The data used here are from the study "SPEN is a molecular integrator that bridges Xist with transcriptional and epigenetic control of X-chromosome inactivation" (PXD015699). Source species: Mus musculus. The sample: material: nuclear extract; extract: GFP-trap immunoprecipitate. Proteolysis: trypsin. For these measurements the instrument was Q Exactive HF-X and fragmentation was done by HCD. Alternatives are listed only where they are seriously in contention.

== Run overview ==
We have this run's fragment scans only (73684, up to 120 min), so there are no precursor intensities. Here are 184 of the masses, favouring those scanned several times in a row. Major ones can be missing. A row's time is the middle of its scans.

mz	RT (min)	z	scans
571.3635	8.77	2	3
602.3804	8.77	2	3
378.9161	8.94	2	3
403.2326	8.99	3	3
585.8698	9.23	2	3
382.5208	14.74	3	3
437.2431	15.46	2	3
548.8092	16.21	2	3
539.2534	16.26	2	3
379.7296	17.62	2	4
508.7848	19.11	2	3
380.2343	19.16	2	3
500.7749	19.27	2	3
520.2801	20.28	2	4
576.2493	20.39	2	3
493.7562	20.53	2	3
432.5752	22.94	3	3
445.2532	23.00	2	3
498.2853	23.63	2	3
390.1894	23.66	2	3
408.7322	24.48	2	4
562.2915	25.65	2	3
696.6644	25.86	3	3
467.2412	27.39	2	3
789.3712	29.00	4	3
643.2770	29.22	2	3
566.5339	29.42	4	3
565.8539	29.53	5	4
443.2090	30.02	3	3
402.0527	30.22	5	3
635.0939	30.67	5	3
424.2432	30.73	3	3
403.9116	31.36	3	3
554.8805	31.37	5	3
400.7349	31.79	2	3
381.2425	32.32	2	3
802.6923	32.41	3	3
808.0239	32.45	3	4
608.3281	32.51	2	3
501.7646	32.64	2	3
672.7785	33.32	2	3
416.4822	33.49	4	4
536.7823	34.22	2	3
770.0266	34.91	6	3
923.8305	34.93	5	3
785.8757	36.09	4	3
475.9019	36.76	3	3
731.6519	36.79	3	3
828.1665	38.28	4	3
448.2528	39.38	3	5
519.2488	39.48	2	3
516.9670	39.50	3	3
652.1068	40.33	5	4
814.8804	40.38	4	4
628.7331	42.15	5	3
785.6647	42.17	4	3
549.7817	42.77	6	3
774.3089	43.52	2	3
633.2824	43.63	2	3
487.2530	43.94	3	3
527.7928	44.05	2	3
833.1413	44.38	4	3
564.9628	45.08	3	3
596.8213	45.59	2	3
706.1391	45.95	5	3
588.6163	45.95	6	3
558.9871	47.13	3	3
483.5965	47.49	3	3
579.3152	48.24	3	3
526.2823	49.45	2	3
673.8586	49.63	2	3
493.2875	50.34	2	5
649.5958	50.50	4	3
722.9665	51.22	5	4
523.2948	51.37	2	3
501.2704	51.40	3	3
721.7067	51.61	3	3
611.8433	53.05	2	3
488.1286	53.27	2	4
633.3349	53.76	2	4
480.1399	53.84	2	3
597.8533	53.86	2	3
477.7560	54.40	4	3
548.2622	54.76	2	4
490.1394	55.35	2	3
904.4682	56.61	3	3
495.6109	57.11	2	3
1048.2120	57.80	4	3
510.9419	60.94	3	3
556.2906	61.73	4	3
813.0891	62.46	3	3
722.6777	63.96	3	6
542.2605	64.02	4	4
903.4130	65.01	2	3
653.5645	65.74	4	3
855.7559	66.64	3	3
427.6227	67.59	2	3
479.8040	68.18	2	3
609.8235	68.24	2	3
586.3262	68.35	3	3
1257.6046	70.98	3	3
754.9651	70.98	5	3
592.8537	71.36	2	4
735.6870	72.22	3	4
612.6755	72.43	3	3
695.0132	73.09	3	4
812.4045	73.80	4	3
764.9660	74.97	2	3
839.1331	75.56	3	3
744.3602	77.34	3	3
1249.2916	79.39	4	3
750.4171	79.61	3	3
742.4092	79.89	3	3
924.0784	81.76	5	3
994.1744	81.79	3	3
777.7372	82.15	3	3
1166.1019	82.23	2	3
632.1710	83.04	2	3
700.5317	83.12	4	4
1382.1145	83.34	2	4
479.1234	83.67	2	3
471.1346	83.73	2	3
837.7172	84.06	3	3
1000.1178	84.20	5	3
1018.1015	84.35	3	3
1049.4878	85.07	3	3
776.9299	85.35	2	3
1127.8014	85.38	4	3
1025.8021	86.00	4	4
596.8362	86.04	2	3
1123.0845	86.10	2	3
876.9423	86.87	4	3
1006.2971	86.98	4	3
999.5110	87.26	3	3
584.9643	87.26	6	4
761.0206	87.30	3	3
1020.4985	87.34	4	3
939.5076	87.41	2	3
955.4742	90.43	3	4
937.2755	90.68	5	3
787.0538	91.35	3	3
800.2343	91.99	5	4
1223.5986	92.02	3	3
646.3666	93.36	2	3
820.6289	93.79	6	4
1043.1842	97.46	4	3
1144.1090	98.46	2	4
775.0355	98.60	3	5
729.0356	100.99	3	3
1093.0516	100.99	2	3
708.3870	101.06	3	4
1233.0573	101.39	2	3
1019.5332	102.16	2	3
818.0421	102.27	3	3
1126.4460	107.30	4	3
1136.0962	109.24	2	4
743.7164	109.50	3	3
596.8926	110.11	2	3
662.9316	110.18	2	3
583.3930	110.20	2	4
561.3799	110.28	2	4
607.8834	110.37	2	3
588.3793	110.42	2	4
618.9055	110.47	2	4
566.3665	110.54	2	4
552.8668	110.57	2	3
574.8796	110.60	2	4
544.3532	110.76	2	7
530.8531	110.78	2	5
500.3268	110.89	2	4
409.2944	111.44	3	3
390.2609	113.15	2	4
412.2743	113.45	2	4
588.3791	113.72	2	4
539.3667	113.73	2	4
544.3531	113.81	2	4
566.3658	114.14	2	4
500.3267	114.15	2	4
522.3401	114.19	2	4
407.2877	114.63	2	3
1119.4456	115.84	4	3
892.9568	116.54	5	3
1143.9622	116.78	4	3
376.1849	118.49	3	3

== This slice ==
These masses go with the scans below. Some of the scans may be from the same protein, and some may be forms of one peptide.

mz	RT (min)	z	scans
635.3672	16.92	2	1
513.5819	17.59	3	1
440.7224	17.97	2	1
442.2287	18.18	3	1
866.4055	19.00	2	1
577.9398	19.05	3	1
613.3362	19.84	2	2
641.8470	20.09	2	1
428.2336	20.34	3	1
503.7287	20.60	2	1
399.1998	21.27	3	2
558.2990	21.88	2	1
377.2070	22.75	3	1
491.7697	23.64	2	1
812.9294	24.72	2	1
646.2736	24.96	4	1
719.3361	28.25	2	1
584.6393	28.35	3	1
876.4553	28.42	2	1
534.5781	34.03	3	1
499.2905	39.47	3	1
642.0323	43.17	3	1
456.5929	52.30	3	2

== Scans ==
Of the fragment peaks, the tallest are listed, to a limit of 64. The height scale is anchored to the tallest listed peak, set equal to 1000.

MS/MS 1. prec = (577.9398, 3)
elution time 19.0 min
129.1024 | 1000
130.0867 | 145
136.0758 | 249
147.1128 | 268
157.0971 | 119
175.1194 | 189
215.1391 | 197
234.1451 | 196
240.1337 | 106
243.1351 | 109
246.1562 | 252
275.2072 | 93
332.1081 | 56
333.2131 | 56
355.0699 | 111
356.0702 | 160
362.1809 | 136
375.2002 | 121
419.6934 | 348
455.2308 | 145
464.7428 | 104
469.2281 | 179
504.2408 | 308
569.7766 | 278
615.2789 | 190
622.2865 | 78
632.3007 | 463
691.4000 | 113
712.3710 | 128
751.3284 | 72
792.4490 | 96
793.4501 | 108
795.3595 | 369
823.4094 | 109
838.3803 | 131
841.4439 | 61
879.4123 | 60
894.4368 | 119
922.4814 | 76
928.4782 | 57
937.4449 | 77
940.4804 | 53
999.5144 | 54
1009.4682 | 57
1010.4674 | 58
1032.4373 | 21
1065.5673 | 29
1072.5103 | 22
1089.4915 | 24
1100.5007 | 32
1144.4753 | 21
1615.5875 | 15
What it could be:
1. DGHRKEDVYQEEAR, 99%
From: Zinc finger CCCH domain-containing protein 13 (Zc3h13, E9Q784)
Assigned peaks: y5 (632.30), y6 (795.36), b7++ (419.69), y4 (504.24), y2 (246.16), immonium Y (136.08), y5-NH3 (615.28), y1 (175.12), b8++ (469.23), b6++ (362.18), b7 (838.38), y3 (375.20), y7 (894.44), b8 (937.44), y8 isotope (1010.47), y8 (1009.47), b9 (1100.50), a9 (1072.51)

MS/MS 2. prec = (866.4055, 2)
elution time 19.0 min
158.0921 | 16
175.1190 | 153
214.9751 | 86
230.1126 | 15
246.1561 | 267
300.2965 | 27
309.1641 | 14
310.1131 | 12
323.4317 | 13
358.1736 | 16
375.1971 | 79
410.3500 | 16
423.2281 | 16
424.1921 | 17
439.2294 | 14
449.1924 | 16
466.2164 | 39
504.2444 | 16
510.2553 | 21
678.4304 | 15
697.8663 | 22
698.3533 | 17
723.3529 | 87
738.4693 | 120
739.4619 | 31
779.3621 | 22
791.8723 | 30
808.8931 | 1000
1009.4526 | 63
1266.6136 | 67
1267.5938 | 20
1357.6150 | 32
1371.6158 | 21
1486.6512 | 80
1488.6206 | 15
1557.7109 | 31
The same neutral mass as scan 1, in a different charge state and at about the same time. Shared peaks include scan 1's y1, y2, y3, y4 and y8.
What it could be:
1. DGHRKEDVYQEEAR, 99%
From: Zinc finger CCCH domain-containing protein 13 (Zc3h13, E9Q784)
Assigned peaks: y13++ (808.89), y2 (246.16), y1 (175.12), b6 (723.35), b12 (1486.65), y3 (375.20), y10 (1266.61), y8 (1009.45), b4 (466.22), b11 (1357.62), b13 (1557.71), b13++ (779.36), y3-NH3 (358.17), y4 (504.24), y1-NH3 (158.09), b4-NH3 (449.19), b3 (310.11)

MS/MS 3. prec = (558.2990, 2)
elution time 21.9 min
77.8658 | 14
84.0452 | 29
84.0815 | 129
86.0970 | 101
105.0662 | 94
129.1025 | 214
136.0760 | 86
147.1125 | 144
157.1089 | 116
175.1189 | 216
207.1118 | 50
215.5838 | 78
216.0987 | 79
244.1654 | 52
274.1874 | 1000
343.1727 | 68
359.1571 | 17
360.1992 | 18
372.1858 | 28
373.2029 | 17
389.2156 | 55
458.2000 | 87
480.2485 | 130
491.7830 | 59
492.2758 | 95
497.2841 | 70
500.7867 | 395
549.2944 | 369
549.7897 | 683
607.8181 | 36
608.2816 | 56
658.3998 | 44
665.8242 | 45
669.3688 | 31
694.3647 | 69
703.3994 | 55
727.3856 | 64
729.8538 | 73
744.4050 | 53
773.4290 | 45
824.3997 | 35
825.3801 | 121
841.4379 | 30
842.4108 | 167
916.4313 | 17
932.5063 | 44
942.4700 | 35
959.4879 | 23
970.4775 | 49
What it could be:
1. DARDIRDVR, 99%
From: Zinc finger CCCH domain-containing protein 13 (Zc3h13, E9Q784)
Assigned peaks: y2 (274.19), p-NH3++ (549.79), y8++ (500.79), p-H2O++ (549.29), y1 (175.12), b7 (842.41), b7-NH3 (825.38), y1-H2O (157.11), immonium L/I (86.10), y8-NH3++ (492.28), b4 (458.20), b3 (343.17), b6 (727.39), y8-H2O++ (491.78), y3 (389.22), y6 (773.43), y5 (658.40), b7-H2O (824.40), y3-NH3 (372.19)

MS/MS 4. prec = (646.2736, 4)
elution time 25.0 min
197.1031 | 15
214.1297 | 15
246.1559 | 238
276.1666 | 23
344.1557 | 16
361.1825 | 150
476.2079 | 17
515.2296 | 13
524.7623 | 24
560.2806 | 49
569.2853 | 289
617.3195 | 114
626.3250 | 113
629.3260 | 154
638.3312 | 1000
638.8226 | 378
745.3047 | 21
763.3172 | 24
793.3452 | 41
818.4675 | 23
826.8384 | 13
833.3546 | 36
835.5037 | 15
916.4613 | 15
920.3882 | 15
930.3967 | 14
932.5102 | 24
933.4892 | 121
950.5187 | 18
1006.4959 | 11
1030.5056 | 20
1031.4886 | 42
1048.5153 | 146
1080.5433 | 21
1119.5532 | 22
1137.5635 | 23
What it could be:
1. GTRGSQMDSHSSGSNYHDSWETR, 90%
From: Zinc finger CCCH domain-containing protein 13 (Zc3h13, E9Q784)
Assigned peaks: y6 (793.35), b8 (833.35), y13++ (763.32), y2 (276.17), b15++ (745.30), b9 (920.39), y7 (930.40), b16++ (826.84)

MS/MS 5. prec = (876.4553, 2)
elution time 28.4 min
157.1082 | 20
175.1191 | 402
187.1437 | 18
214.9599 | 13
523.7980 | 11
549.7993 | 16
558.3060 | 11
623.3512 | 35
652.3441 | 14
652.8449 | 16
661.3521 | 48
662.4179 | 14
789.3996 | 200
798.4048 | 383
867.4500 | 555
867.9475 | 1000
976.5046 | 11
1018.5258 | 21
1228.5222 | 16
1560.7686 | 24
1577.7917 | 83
What it could be:
1. TISESTSRRPSVFER, 90%
From: Zinc finger CCCH domain-containing protein 13 (Zc3h13, E9Q784)
Assigned peaks: p-NH3++ (867.95), p-H2O++ (867.45), y1 (175.12), b14++ (789.40), b14 (1577.79), y11++ (661.35), b14-NH3 (1560.77), b9 (1018.53), y1-H2O (157.11), a2 (187.14), y11-NH3++ (652.84), y11-H2O++ (652.34), y8++ (523.80), y9-H2O++ (558.31)

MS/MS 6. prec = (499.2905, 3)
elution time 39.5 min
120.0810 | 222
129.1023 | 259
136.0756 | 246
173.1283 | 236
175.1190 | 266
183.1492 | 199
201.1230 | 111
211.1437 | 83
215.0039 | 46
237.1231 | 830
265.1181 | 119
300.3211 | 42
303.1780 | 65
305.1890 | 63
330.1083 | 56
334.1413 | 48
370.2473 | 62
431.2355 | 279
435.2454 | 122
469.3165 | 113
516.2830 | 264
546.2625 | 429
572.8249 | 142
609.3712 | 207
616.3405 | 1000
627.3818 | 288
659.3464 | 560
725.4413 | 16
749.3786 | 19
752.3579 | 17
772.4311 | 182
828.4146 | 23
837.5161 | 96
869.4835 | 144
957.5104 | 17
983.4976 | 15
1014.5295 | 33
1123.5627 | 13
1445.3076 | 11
What it could be:
1. KAAVVASPLLDQQR, 99%
From: Zinc finger CCCH domain-containing protein 13 (Zc3h13, E9Q784)
Assigned peaks: y5 (659.35), y4 (546.26), b7 (627.38), y3 (431.24), y1 (175.12), b7-H2O (609.37), int PL-CO (183.15), y6 (772.43), y7 (869.48), y7++ (435.25), y4-NH3++ (265.12), b5 (469.32), b9 (837.52), int PL (211.14), y2 (303.18), b7-H2O++ (305.19), b4 (370.25)

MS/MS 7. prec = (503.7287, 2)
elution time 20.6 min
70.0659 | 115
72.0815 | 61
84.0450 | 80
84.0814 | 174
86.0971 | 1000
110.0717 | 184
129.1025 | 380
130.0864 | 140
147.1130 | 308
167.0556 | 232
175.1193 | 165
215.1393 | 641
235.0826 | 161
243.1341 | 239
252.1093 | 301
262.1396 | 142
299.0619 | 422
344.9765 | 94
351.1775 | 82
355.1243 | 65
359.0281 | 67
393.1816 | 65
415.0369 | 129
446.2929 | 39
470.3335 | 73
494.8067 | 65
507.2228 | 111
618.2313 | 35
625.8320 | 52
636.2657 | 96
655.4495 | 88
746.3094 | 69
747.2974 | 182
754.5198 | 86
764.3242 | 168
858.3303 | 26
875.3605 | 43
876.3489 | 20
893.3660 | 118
What it could be:
1. LEQENMDK, 99%
From: Zinc finger CCCH domain-containing protein 13 (Zc3h13, E9Q784)
Assigned peaks: immonium L/I (86.10), a2 (215.14), y1-H2O (129.10), y1 (147.11), b2 (243.13), y6-NH3 (747.30), immonium K-NH3 (84.08), y6 (764.32), y2 (262.14), y1-NH3 (130.09), y7 (893.37), y4 (507.22), y5 (636.27), immonium E-H2O (84.05), y6-H2O (746.31), y3 (393.18), y7-H2O (875.36)
Probable co-eluting peptide: NHVGKPLLK (2+), giving b2 (252.11), b3 (351.18), y4 (470.33), y6 (655.45), y7 (754.52)

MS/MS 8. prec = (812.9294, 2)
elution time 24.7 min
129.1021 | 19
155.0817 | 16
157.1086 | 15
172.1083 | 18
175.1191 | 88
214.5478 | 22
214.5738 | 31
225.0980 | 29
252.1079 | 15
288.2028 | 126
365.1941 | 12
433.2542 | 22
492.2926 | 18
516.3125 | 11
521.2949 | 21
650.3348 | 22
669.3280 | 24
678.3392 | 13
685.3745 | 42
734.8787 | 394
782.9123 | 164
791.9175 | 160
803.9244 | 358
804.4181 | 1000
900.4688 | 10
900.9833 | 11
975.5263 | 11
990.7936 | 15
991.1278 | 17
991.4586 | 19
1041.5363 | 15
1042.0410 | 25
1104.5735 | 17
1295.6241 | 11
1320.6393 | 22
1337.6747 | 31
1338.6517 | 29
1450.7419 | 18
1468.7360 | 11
What it could be:
1. NHLREESSRVELR, 99%
From: Zinc finger CCCH domain-containing protein 13 (Zc3h13, E9Q784)
Assigned peaks: p-NH3++ (804.42), p-H2O++ (803.92), y2 (288.20), y1 (175.12), b11 (1337.67), b11++ (669.33), b11-NH3 (1320.64), b5 (650.33), b4 (521.29), b12 (1450.74), y9 (1104.57), y1-H2O (157.11), b2 (252.11), b3 (365.19), y4 (516.31), y8 (975.53)

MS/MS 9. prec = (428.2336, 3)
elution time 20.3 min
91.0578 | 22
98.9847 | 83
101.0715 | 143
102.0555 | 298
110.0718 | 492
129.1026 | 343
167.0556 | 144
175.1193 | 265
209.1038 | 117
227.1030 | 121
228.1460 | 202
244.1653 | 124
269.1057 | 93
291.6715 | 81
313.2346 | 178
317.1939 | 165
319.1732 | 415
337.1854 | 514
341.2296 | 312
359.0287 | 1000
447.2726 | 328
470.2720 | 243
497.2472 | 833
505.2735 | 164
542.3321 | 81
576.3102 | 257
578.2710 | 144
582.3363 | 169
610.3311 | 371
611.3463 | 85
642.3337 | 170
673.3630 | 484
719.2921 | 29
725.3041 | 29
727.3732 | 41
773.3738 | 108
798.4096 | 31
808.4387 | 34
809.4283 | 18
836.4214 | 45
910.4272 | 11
What it could be:
1. GRGPELPEKGSR, 99%
From: Zinc finger CCCH domain-containing protein 13 (Zc3h13, E9Q784)
Assigned peaks: b5 (497.25), y6++ (337.19), y6 (673.36), y3 (319.17), b6 (610.33), y4 (447.27), immonium E (102.06), y1 (175.12), y5 (576.31), a6 (582.34), b8 (836.42)
Probable co-eluting peptide: RALEQEAHMHSTAAR (4+), giving b2 (228.15), y3 (317.19), b3 (341.23), b4 (470.27), y5 (505.27), y6 (642.33), b6 (727.37), y7 (773.37), b7 (798.41), y8 (910.43)

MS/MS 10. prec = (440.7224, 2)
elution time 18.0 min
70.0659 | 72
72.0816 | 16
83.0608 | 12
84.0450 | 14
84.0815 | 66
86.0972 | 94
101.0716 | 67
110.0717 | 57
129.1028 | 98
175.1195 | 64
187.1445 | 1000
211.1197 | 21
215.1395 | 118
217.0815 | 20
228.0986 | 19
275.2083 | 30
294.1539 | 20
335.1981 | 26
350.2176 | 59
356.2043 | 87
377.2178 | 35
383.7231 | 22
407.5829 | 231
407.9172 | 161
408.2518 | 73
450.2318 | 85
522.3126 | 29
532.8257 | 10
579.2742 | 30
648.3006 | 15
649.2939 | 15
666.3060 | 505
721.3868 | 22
What it could be:
1. TISESTSR, 98%
From: Zinc finger CCCH domain-containing protein 13 (Zc3h13, E9Q784)
Assigned peaks: a2 (187.14), y6 (666.31), b2 (215.14), immonium L/I (86.10), y4 (450.23), y1 (175.12), y5 (579.27), int SE (217.08), y6-H2O (648.30), immonium E-H2O (84.05)

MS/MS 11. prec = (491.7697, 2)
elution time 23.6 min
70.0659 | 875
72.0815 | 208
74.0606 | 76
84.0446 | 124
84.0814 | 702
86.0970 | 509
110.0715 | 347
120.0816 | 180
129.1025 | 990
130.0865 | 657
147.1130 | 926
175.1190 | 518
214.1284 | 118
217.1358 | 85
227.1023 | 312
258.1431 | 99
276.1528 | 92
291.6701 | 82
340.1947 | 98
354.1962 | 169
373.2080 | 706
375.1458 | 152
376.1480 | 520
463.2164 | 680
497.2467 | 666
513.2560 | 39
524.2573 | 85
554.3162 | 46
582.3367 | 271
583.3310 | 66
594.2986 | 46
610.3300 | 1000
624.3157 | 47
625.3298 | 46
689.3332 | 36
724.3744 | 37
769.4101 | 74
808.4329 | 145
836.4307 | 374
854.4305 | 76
Compared with scan 9, this peptide measures about 300.15 Da lighter. The peaks in common include that scan's b5, b6 and b8. Moved by the same mass: scan 9's y4 to 147.11 (y1 here), y5 to 276.15 (y2 here), y6 to 373.21 (y3 here).
What it could be:
1. GRGPELPEK, 99%
From: Zinc finger CCCH domain-containing protein 13 (Zc3h13, E9Q784)
Assigned peaks: b6 (610.33), y1-H2O (129.10), y1 (147.11), immonium P (70.07), y3 (373.21), immonium K-NH3 (84.08), b5 (497.25), y1-NH3 (130.09), immonium L/I (86.10), b8 (836.43), int PE (227.10), a6 (582.34), b7++ (354.20), a8 (808.43), immonium E-H2O (84.04), b2 (214.13), y2-H2O (258.14), y2 (276.15), y7 (769.41)

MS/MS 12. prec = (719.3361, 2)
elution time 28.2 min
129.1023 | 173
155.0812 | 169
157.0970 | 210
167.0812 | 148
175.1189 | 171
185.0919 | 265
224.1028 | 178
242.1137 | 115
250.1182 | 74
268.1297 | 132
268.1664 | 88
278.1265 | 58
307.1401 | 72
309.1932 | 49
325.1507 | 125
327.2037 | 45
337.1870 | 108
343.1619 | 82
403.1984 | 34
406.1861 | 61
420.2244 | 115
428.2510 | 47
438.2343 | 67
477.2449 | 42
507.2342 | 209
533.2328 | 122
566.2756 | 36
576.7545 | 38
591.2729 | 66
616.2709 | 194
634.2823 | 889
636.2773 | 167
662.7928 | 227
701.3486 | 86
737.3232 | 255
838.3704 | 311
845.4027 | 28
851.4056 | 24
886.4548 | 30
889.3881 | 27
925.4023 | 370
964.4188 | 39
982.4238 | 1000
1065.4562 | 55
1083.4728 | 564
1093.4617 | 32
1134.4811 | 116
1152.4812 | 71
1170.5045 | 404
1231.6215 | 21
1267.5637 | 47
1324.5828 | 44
What it could be:
1. LGPSTGSTTETQCR, 99%
From: Zinc finger CCCH domain-containing protein 13 (Zc3h13, E9Q784)
Assigned peaks: y9 (982.42), y12++ (634.28), y10 (1083.47), y11 (1170.50), y8 (925.40), y7 (838.37), int PS (185.09), y6 (737.32), y13++ (662.79), int PS-CO (157.10), y4 (507.23), int GPS-H2O (224.10), y1 (175.12), int GP (155.08), y5 (636.28), int PS-H2O (167.08), y10-H2O++ (533.23), int GPS (242.11), b4-H2O (337.19), b3 (268.17), b8 (701.35), int GPST (343.16), b5-H2O (438.23), y3 (406.19), y2 (278.13), y10-H2O (1065.46), y12 (1267.56), y13 (1324.58), y9-H2O (964.42), y11-H2O++ (576.75)

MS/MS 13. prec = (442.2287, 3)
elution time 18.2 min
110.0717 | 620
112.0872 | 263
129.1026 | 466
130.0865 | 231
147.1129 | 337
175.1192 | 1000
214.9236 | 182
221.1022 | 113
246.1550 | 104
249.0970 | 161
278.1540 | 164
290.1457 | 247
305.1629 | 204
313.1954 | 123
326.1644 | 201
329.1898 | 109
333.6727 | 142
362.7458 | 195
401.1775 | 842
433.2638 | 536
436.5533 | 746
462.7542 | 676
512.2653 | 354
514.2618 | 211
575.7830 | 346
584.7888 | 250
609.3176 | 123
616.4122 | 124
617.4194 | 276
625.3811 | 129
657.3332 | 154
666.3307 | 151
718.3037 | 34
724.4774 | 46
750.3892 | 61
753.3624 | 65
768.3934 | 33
What it could be:
1. REDIHVREDR, 99%
From: Zinc finger CCCH domain-containing protein 13 (Zc3h13, E9Q784)
Assigned peaks: y1 (175.12), b3 (401.18), p-NH3+++ (436.55), y7++ (462.75), immonium H (110.07), b9++ (575.78), immonium R-NH3 (112.09), y9++ (584.79), y2 (290.15), b4 (514.26), b5++ (326.16), y5-NH3 (657.33), b6 (750.39)

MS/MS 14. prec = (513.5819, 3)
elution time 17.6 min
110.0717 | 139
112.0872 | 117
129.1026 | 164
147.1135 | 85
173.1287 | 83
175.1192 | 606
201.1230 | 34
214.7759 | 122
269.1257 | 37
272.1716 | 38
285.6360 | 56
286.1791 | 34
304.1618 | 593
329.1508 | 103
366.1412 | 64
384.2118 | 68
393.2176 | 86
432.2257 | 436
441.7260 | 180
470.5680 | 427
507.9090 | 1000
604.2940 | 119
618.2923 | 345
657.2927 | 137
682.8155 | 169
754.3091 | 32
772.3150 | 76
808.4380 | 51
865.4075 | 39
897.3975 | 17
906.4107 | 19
What it could be:
1. EDRIPRDSHEER, 90%
From: Zinc finger CCCH domain-containing protein 13 (Zc3h13, E9Q784)
Assigned peaks: p-NH3+++ (507.91), y1 (175.12), y2 (304.16), y10+++ (432.23), y11+++ (470.57), b10++ (618.29), b7++ (441.73), b11++ (682.82), immonium H (110.07), y5 (657.29), immonium R-NH3 (112.09), y5++ (329.15), y6 (772.32), b6++ (384.21), y4++ (285.64), b7-NH3 (865.41), y6-H2O (754.31)

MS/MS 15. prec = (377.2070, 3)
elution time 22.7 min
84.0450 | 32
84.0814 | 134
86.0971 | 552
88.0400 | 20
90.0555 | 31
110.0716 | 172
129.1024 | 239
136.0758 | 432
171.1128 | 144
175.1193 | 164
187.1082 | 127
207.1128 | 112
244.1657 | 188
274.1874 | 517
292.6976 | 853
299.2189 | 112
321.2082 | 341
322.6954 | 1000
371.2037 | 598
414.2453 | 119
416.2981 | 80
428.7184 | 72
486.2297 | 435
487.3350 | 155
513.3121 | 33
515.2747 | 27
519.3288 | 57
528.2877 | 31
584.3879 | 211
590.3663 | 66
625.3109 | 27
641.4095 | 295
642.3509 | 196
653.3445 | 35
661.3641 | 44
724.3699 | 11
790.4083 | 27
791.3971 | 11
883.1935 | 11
What it could be:
1. DVRDVRDVR, 98%
From: Zinc finger CCCH domain-containing protein 13 (Zc3h13, E9Q784)
Assigned peaks: y5++ (322.70), b3 (371.20), y2 (274.19), b4 (486.23), y1 (175.12), a2 (187.11), b7++ (428.72), y4-NH3 (528.29), a1 (88.04), b6-NH3 (724.37)

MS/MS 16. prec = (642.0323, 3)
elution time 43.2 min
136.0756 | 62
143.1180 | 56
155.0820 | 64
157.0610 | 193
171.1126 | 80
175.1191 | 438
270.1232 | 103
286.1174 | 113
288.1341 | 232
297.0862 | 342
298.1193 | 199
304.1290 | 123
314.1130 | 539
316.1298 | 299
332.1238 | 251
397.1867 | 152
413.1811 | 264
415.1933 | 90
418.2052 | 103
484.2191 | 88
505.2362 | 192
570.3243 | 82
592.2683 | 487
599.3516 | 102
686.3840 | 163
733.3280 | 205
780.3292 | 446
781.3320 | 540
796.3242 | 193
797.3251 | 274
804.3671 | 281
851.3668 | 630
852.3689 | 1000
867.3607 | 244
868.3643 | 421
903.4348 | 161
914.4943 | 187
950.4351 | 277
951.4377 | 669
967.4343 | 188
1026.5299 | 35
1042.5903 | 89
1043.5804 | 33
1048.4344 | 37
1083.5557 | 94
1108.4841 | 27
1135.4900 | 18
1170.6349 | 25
What it could be:
1. REEIIIQKEVSPEVVR, 90%
From: Zinc finger CCCH domain-containing protein 13 (Zc3h13, E9Q784)
Assigned peaks: y1 (175.12), y8 (914.49), y6 (686.38), b3-H2O (397.19), y5 (599.35), b3 (415.19), y9 (1042.59), b9++ (570.32)

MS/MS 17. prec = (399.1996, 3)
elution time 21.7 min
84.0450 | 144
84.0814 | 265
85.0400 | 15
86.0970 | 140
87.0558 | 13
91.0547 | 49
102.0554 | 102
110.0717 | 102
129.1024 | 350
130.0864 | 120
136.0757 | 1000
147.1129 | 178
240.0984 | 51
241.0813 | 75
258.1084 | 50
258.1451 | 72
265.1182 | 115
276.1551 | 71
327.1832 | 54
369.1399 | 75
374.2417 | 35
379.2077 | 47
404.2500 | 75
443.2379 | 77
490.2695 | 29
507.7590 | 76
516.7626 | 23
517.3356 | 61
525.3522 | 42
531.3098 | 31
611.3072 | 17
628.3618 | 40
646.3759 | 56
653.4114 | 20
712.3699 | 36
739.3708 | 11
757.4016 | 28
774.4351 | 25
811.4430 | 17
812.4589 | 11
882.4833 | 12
What it could be:
1. YEEQELKEK, 99%
From: Zinc finger CCCH domain-containing protein 13 (Zc3h13, E9Q784)
Assigned peaks: immonium Y (136.08), y1-H2O (129.10), immonium K-NH3 (84.08), y1 (147.11), immonium E-H2O (84.05), immonium L/I (86.10), y1-NH3 (130.09), a2 (265.12), immonium E (102.06), y7-H2O++ (443.24), y8-H2O++ (507.76), y3 (404.25), y2-H2O (258.15), y2 (276.16), y4 (517.34), y5 (646.38), int EQ-H2O (240.10), int EQ (258.11), y6-NH3++ (379.21), y5-H2O (628.36), y6-NH3 (757.40), y6 (774.44), y8++ (516.76)

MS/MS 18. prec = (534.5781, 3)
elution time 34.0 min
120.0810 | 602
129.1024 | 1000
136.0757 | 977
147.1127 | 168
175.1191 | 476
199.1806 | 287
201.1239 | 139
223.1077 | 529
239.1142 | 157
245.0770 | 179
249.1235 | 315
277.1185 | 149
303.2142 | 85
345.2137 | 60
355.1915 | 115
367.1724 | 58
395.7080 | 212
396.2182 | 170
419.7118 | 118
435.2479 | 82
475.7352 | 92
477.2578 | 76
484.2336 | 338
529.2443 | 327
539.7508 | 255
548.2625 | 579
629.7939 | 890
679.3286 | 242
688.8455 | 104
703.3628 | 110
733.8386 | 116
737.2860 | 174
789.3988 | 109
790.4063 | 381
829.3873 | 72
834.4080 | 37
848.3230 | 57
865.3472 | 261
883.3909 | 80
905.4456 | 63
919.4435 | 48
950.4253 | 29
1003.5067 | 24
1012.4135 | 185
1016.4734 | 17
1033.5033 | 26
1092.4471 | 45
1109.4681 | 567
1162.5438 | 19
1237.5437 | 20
What it could be:
1. EDVYQEEARSYGR, 99%
From: Zinc finger CCCH domain-containing protein 13 (Zc3h13, E9Q784)
Assigned peaks: immonium Y (136.08), y10++ (629.79), y9++ (548.26), y1 (175.12), y8++ (484.23), y9-NH3++ (539.75), y11++ (679.33), b2 (245.08), y7++ (419.71), y6++ (355.19), y8-NH3 (950.43)

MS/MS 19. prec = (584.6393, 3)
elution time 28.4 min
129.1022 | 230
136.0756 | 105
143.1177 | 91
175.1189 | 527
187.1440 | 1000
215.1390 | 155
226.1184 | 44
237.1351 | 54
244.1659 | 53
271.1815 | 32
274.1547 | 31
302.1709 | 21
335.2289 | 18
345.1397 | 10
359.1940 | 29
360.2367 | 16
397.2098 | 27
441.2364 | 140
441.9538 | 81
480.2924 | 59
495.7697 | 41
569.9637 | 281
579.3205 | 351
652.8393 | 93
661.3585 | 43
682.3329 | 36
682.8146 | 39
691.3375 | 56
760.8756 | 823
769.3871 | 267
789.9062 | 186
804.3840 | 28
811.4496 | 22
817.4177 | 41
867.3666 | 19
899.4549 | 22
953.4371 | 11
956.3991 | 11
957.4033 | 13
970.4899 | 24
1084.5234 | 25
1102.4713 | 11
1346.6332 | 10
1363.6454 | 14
What it could be:
1. TISESTSRRPSVFER, 90%
From: Zinc finger CCCH domain-containing protein 13 (Zc3h13, E9Q784)
Assigned peaks: a2 (187.14), y13-NH3++ (760.88), y1 (175.12), y13++ (769.39), b2 (215.14), y11-NH3++ (652.84), y3++ (226.12), y11++ (661.36), y14-NH3++ (817.42), b3 (302.17)

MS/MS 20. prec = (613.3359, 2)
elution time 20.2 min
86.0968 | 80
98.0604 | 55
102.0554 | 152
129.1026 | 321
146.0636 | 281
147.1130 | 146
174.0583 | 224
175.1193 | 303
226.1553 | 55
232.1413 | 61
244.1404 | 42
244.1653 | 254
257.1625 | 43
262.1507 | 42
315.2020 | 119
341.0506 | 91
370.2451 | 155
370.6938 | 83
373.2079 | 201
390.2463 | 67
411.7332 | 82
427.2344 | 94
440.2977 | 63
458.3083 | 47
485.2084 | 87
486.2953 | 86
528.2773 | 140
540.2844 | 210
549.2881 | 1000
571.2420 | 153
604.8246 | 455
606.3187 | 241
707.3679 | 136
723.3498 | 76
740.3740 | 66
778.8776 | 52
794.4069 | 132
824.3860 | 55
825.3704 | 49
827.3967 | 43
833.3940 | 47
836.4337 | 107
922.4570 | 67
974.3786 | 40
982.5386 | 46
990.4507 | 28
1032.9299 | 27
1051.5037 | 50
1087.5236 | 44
Relative to scan 11, the neutral mass is about 243.13 Da heavier. Shared peaks include that scan's y1 and y3. Moved by the same mass: scan 11's b5 to 740.37 (b7 here).
What it could be:
1. SRGRGPELPEK, 90%
From: Zinc finger CCCH domain-containing protein 13 (Zc3h13, E9Q784)
Assigned peaks: p-NH3++ (604.82), y1-H2O (129.10), b10++ (540.28), y3 (373.21), immonium E (102.06), y1 (147.11), b8-NH3 (836.43), b8++ (427.23), y4 (486.30), b7++ (370.69), immonium L/I (86.10), b7-NH3 (723.35), b7 (740.37), y9 (982.54), b2 (244.14)

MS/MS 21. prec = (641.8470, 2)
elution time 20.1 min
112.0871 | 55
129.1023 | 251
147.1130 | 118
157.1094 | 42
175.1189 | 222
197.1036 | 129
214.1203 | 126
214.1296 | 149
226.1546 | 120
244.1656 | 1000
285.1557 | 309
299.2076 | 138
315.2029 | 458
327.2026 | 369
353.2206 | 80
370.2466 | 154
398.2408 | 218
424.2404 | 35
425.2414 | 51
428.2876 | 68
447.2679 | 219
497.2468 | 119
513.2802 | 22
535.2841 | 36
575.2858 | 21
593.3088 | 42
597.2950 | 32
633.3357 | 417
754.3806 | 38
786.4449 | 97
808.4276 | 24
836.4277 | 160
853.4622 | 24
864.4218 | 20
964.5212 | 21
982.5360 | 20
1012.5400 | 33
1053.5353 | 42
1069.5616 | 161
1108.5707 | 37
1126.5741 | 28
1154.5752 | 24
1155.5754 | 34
The same neutral mass as scan 9, in a different charge state and at about the same time. Recurring here: that scan's b5, b8, y1 and y4.
What it could be:
1. GRGPELPEKGSR, 99%
From: Zinc finger CCCH domain-containing protein 13 (Zc3h13, E9Q784)
Assigned peaks: p-NH3++ (633.34), y1 (175.12), y4 (447.27), y10 (1069.56), b8 (836.43), b2 (214.13), b2-NH3 (197.10), b5 (497.25), y7 (786.44), immonium R-NH3 (112.09), b6-NH3 (593.31), y1-H2O (157.11), b11 (1108.57), y10++ (535.28), y9 (1012.54), a8 (808.43), b9 (964.52)

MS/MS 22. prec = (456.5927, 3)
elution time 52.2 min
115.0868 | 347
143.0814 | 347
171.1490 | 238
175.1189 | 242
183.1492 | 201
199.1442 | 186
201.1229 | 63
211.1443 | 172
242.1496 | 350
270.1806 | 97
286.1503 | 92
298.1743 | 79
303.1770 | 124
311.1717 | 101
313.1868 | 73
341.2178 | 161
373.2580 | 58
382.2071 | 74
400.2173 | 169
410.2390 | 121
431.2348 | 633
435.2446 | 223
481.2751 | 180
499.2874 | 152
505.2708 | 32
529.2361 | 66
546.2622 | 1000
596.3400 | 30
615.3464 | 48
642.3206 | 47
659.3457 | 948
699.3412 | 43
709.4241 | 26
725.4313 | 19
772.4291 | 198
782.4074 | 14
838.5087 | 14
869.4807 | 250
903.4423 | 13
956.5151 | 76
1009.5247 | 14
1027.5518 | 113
Compared with scan 6, the neutral mass is about 128.09 Da lighter. Shared peaks include that scan's y1, y2, y3, y4, y5, y6, y7 and y7++. Moved by the same mass: that scan's b4 to 242.15 (b3 here), b5 to 341.22 (b4 here), b7 to 499.29 (b6 here), b9 to 709.42 (b8 here).
What it could be:
1. AAVVASPLLDQQR, 99%
From: Zinc finger CCCH domain-containing protein 13 (Zc3h13, E9Q784)
Assigned peaks: y4 (546.26), y5 (659.35), y3 (431.23), b3 (242.15), a2 (115.09), b2 (143.08), y7 (869.48), y1 (175.12), int VV-CO (171.15), y7++ (435.24), int PL-CO (183.15), y6 (772.43), int VV (199.14), b6-H2O (481.28), int PL (211.14), b4 (341.22), b6 (499.29), y2 (303.18), y9 (1027.55), int AVV (270.18), y2-NH3 (286.15), int SPL (298.17), y8 (956.52), y4-NH3 (529.24), y5-NH3 (642.32), y9-H2O++ (505.27), b7 (596.34), b8 (709.42)

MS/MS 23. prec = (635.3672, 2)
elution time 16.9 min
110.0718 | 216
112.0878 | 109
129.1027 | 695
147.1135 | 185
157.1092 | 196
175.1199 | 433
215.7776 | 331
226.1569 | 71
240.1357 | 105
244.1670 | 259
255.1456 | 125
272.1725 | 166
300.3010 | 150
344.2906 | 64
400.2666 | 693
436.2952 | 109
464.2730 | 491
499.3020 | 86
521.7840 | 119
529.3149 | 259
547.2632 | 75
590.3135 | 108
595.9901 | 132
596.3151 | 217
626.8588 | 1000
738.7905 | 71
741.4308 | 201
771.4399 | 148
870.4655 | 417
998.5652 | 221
What it could be:
1. VKDRIEEKPR, 98%
From: Zinc finger CCCH domain-containing protein 13 (Zc3h13, E9Q784)
Assigned peaks: p-NH3++ (626.86), y3 (400.27), y7++ (464.27), y1 (175.12), b7 (870.47), y4 (529.31), b8 (998.57), b6 (741.43), y1-H2O (157.11), y2 (272.17), y6 (771.44), y2-NH3 (255.15), y8++ (521.78), immonium R-NH3 (112.09), b4 (499.30), int KP (226.16)

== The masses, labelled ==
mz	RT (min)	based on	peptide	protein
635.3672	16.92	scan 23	VKDRIEEKPR	Zc3h13
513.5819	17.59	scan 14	EDRIPRDSHEER	Zc3h13
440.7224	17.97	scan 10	TISESTSR	Zc3h13
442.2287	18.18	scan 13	REDIHVREDR	Zc3h13
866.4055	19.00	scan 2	DGHRKEDVYQEEAR	Zc3h13
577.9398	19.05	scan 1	DGHRKEDVYQEEAR	Zc3h13
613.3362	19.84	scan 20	SRGRGPELPEK	Zc3h13
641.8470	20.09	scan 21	GRGPELPEKGSR	Zc3h13
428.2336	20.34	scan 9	GRGPELPEKGSR	Zc3h13
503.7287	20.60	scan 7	LEQENMDK	Zc3h13
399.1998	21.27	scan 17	YEEQELKEK	Zc3h13
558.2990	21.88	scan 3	DARDIRDVR	Zc3h13
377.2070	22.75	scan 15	DVRDVRDVR	Zc3h13
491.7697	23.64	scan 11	GRGPELPEK	Zc3h13
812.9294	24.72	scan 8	NHLREESSRVELR	Zc3h13
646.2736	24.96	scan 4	GTRGSQMDSHSSGSNYHDSWETR	Zc3h13
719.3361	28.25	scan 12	LGPSTGSTTETQCR	Zc3h13
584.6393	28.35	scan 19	TISESTSRRPSVFER	Zc3h13
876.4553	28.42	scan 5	TISESTSRRPSVFER	Zc3h13
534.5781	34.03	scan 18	EDVYQEEARSYGR	Zc3h13
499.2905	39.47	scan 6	KAAVVASPLLDQQR	Zc3h13
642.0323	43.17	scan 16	REEIIIQKEVSPEVVR	Zc3h13
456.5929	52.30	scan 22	AAVVASPLLDQQR	Zc3h13

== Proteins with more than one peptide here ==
- Scans 1, 2, 3, 4, 5, 6, 7, 8, 9, 10, 11, 12, 13, 14, 15, 16, 17, 18, 19, 20, 21, 22 and 23: 20 peptides of Zinc finger CCCH domain-containing protein 13 (Zc3h13, E9Q784). These scans cover residues 15-43, 180-203, 236-249, 286-295, 521-535, 575-605, 624-660, 878-896 and 981-989 of its 1729 residues.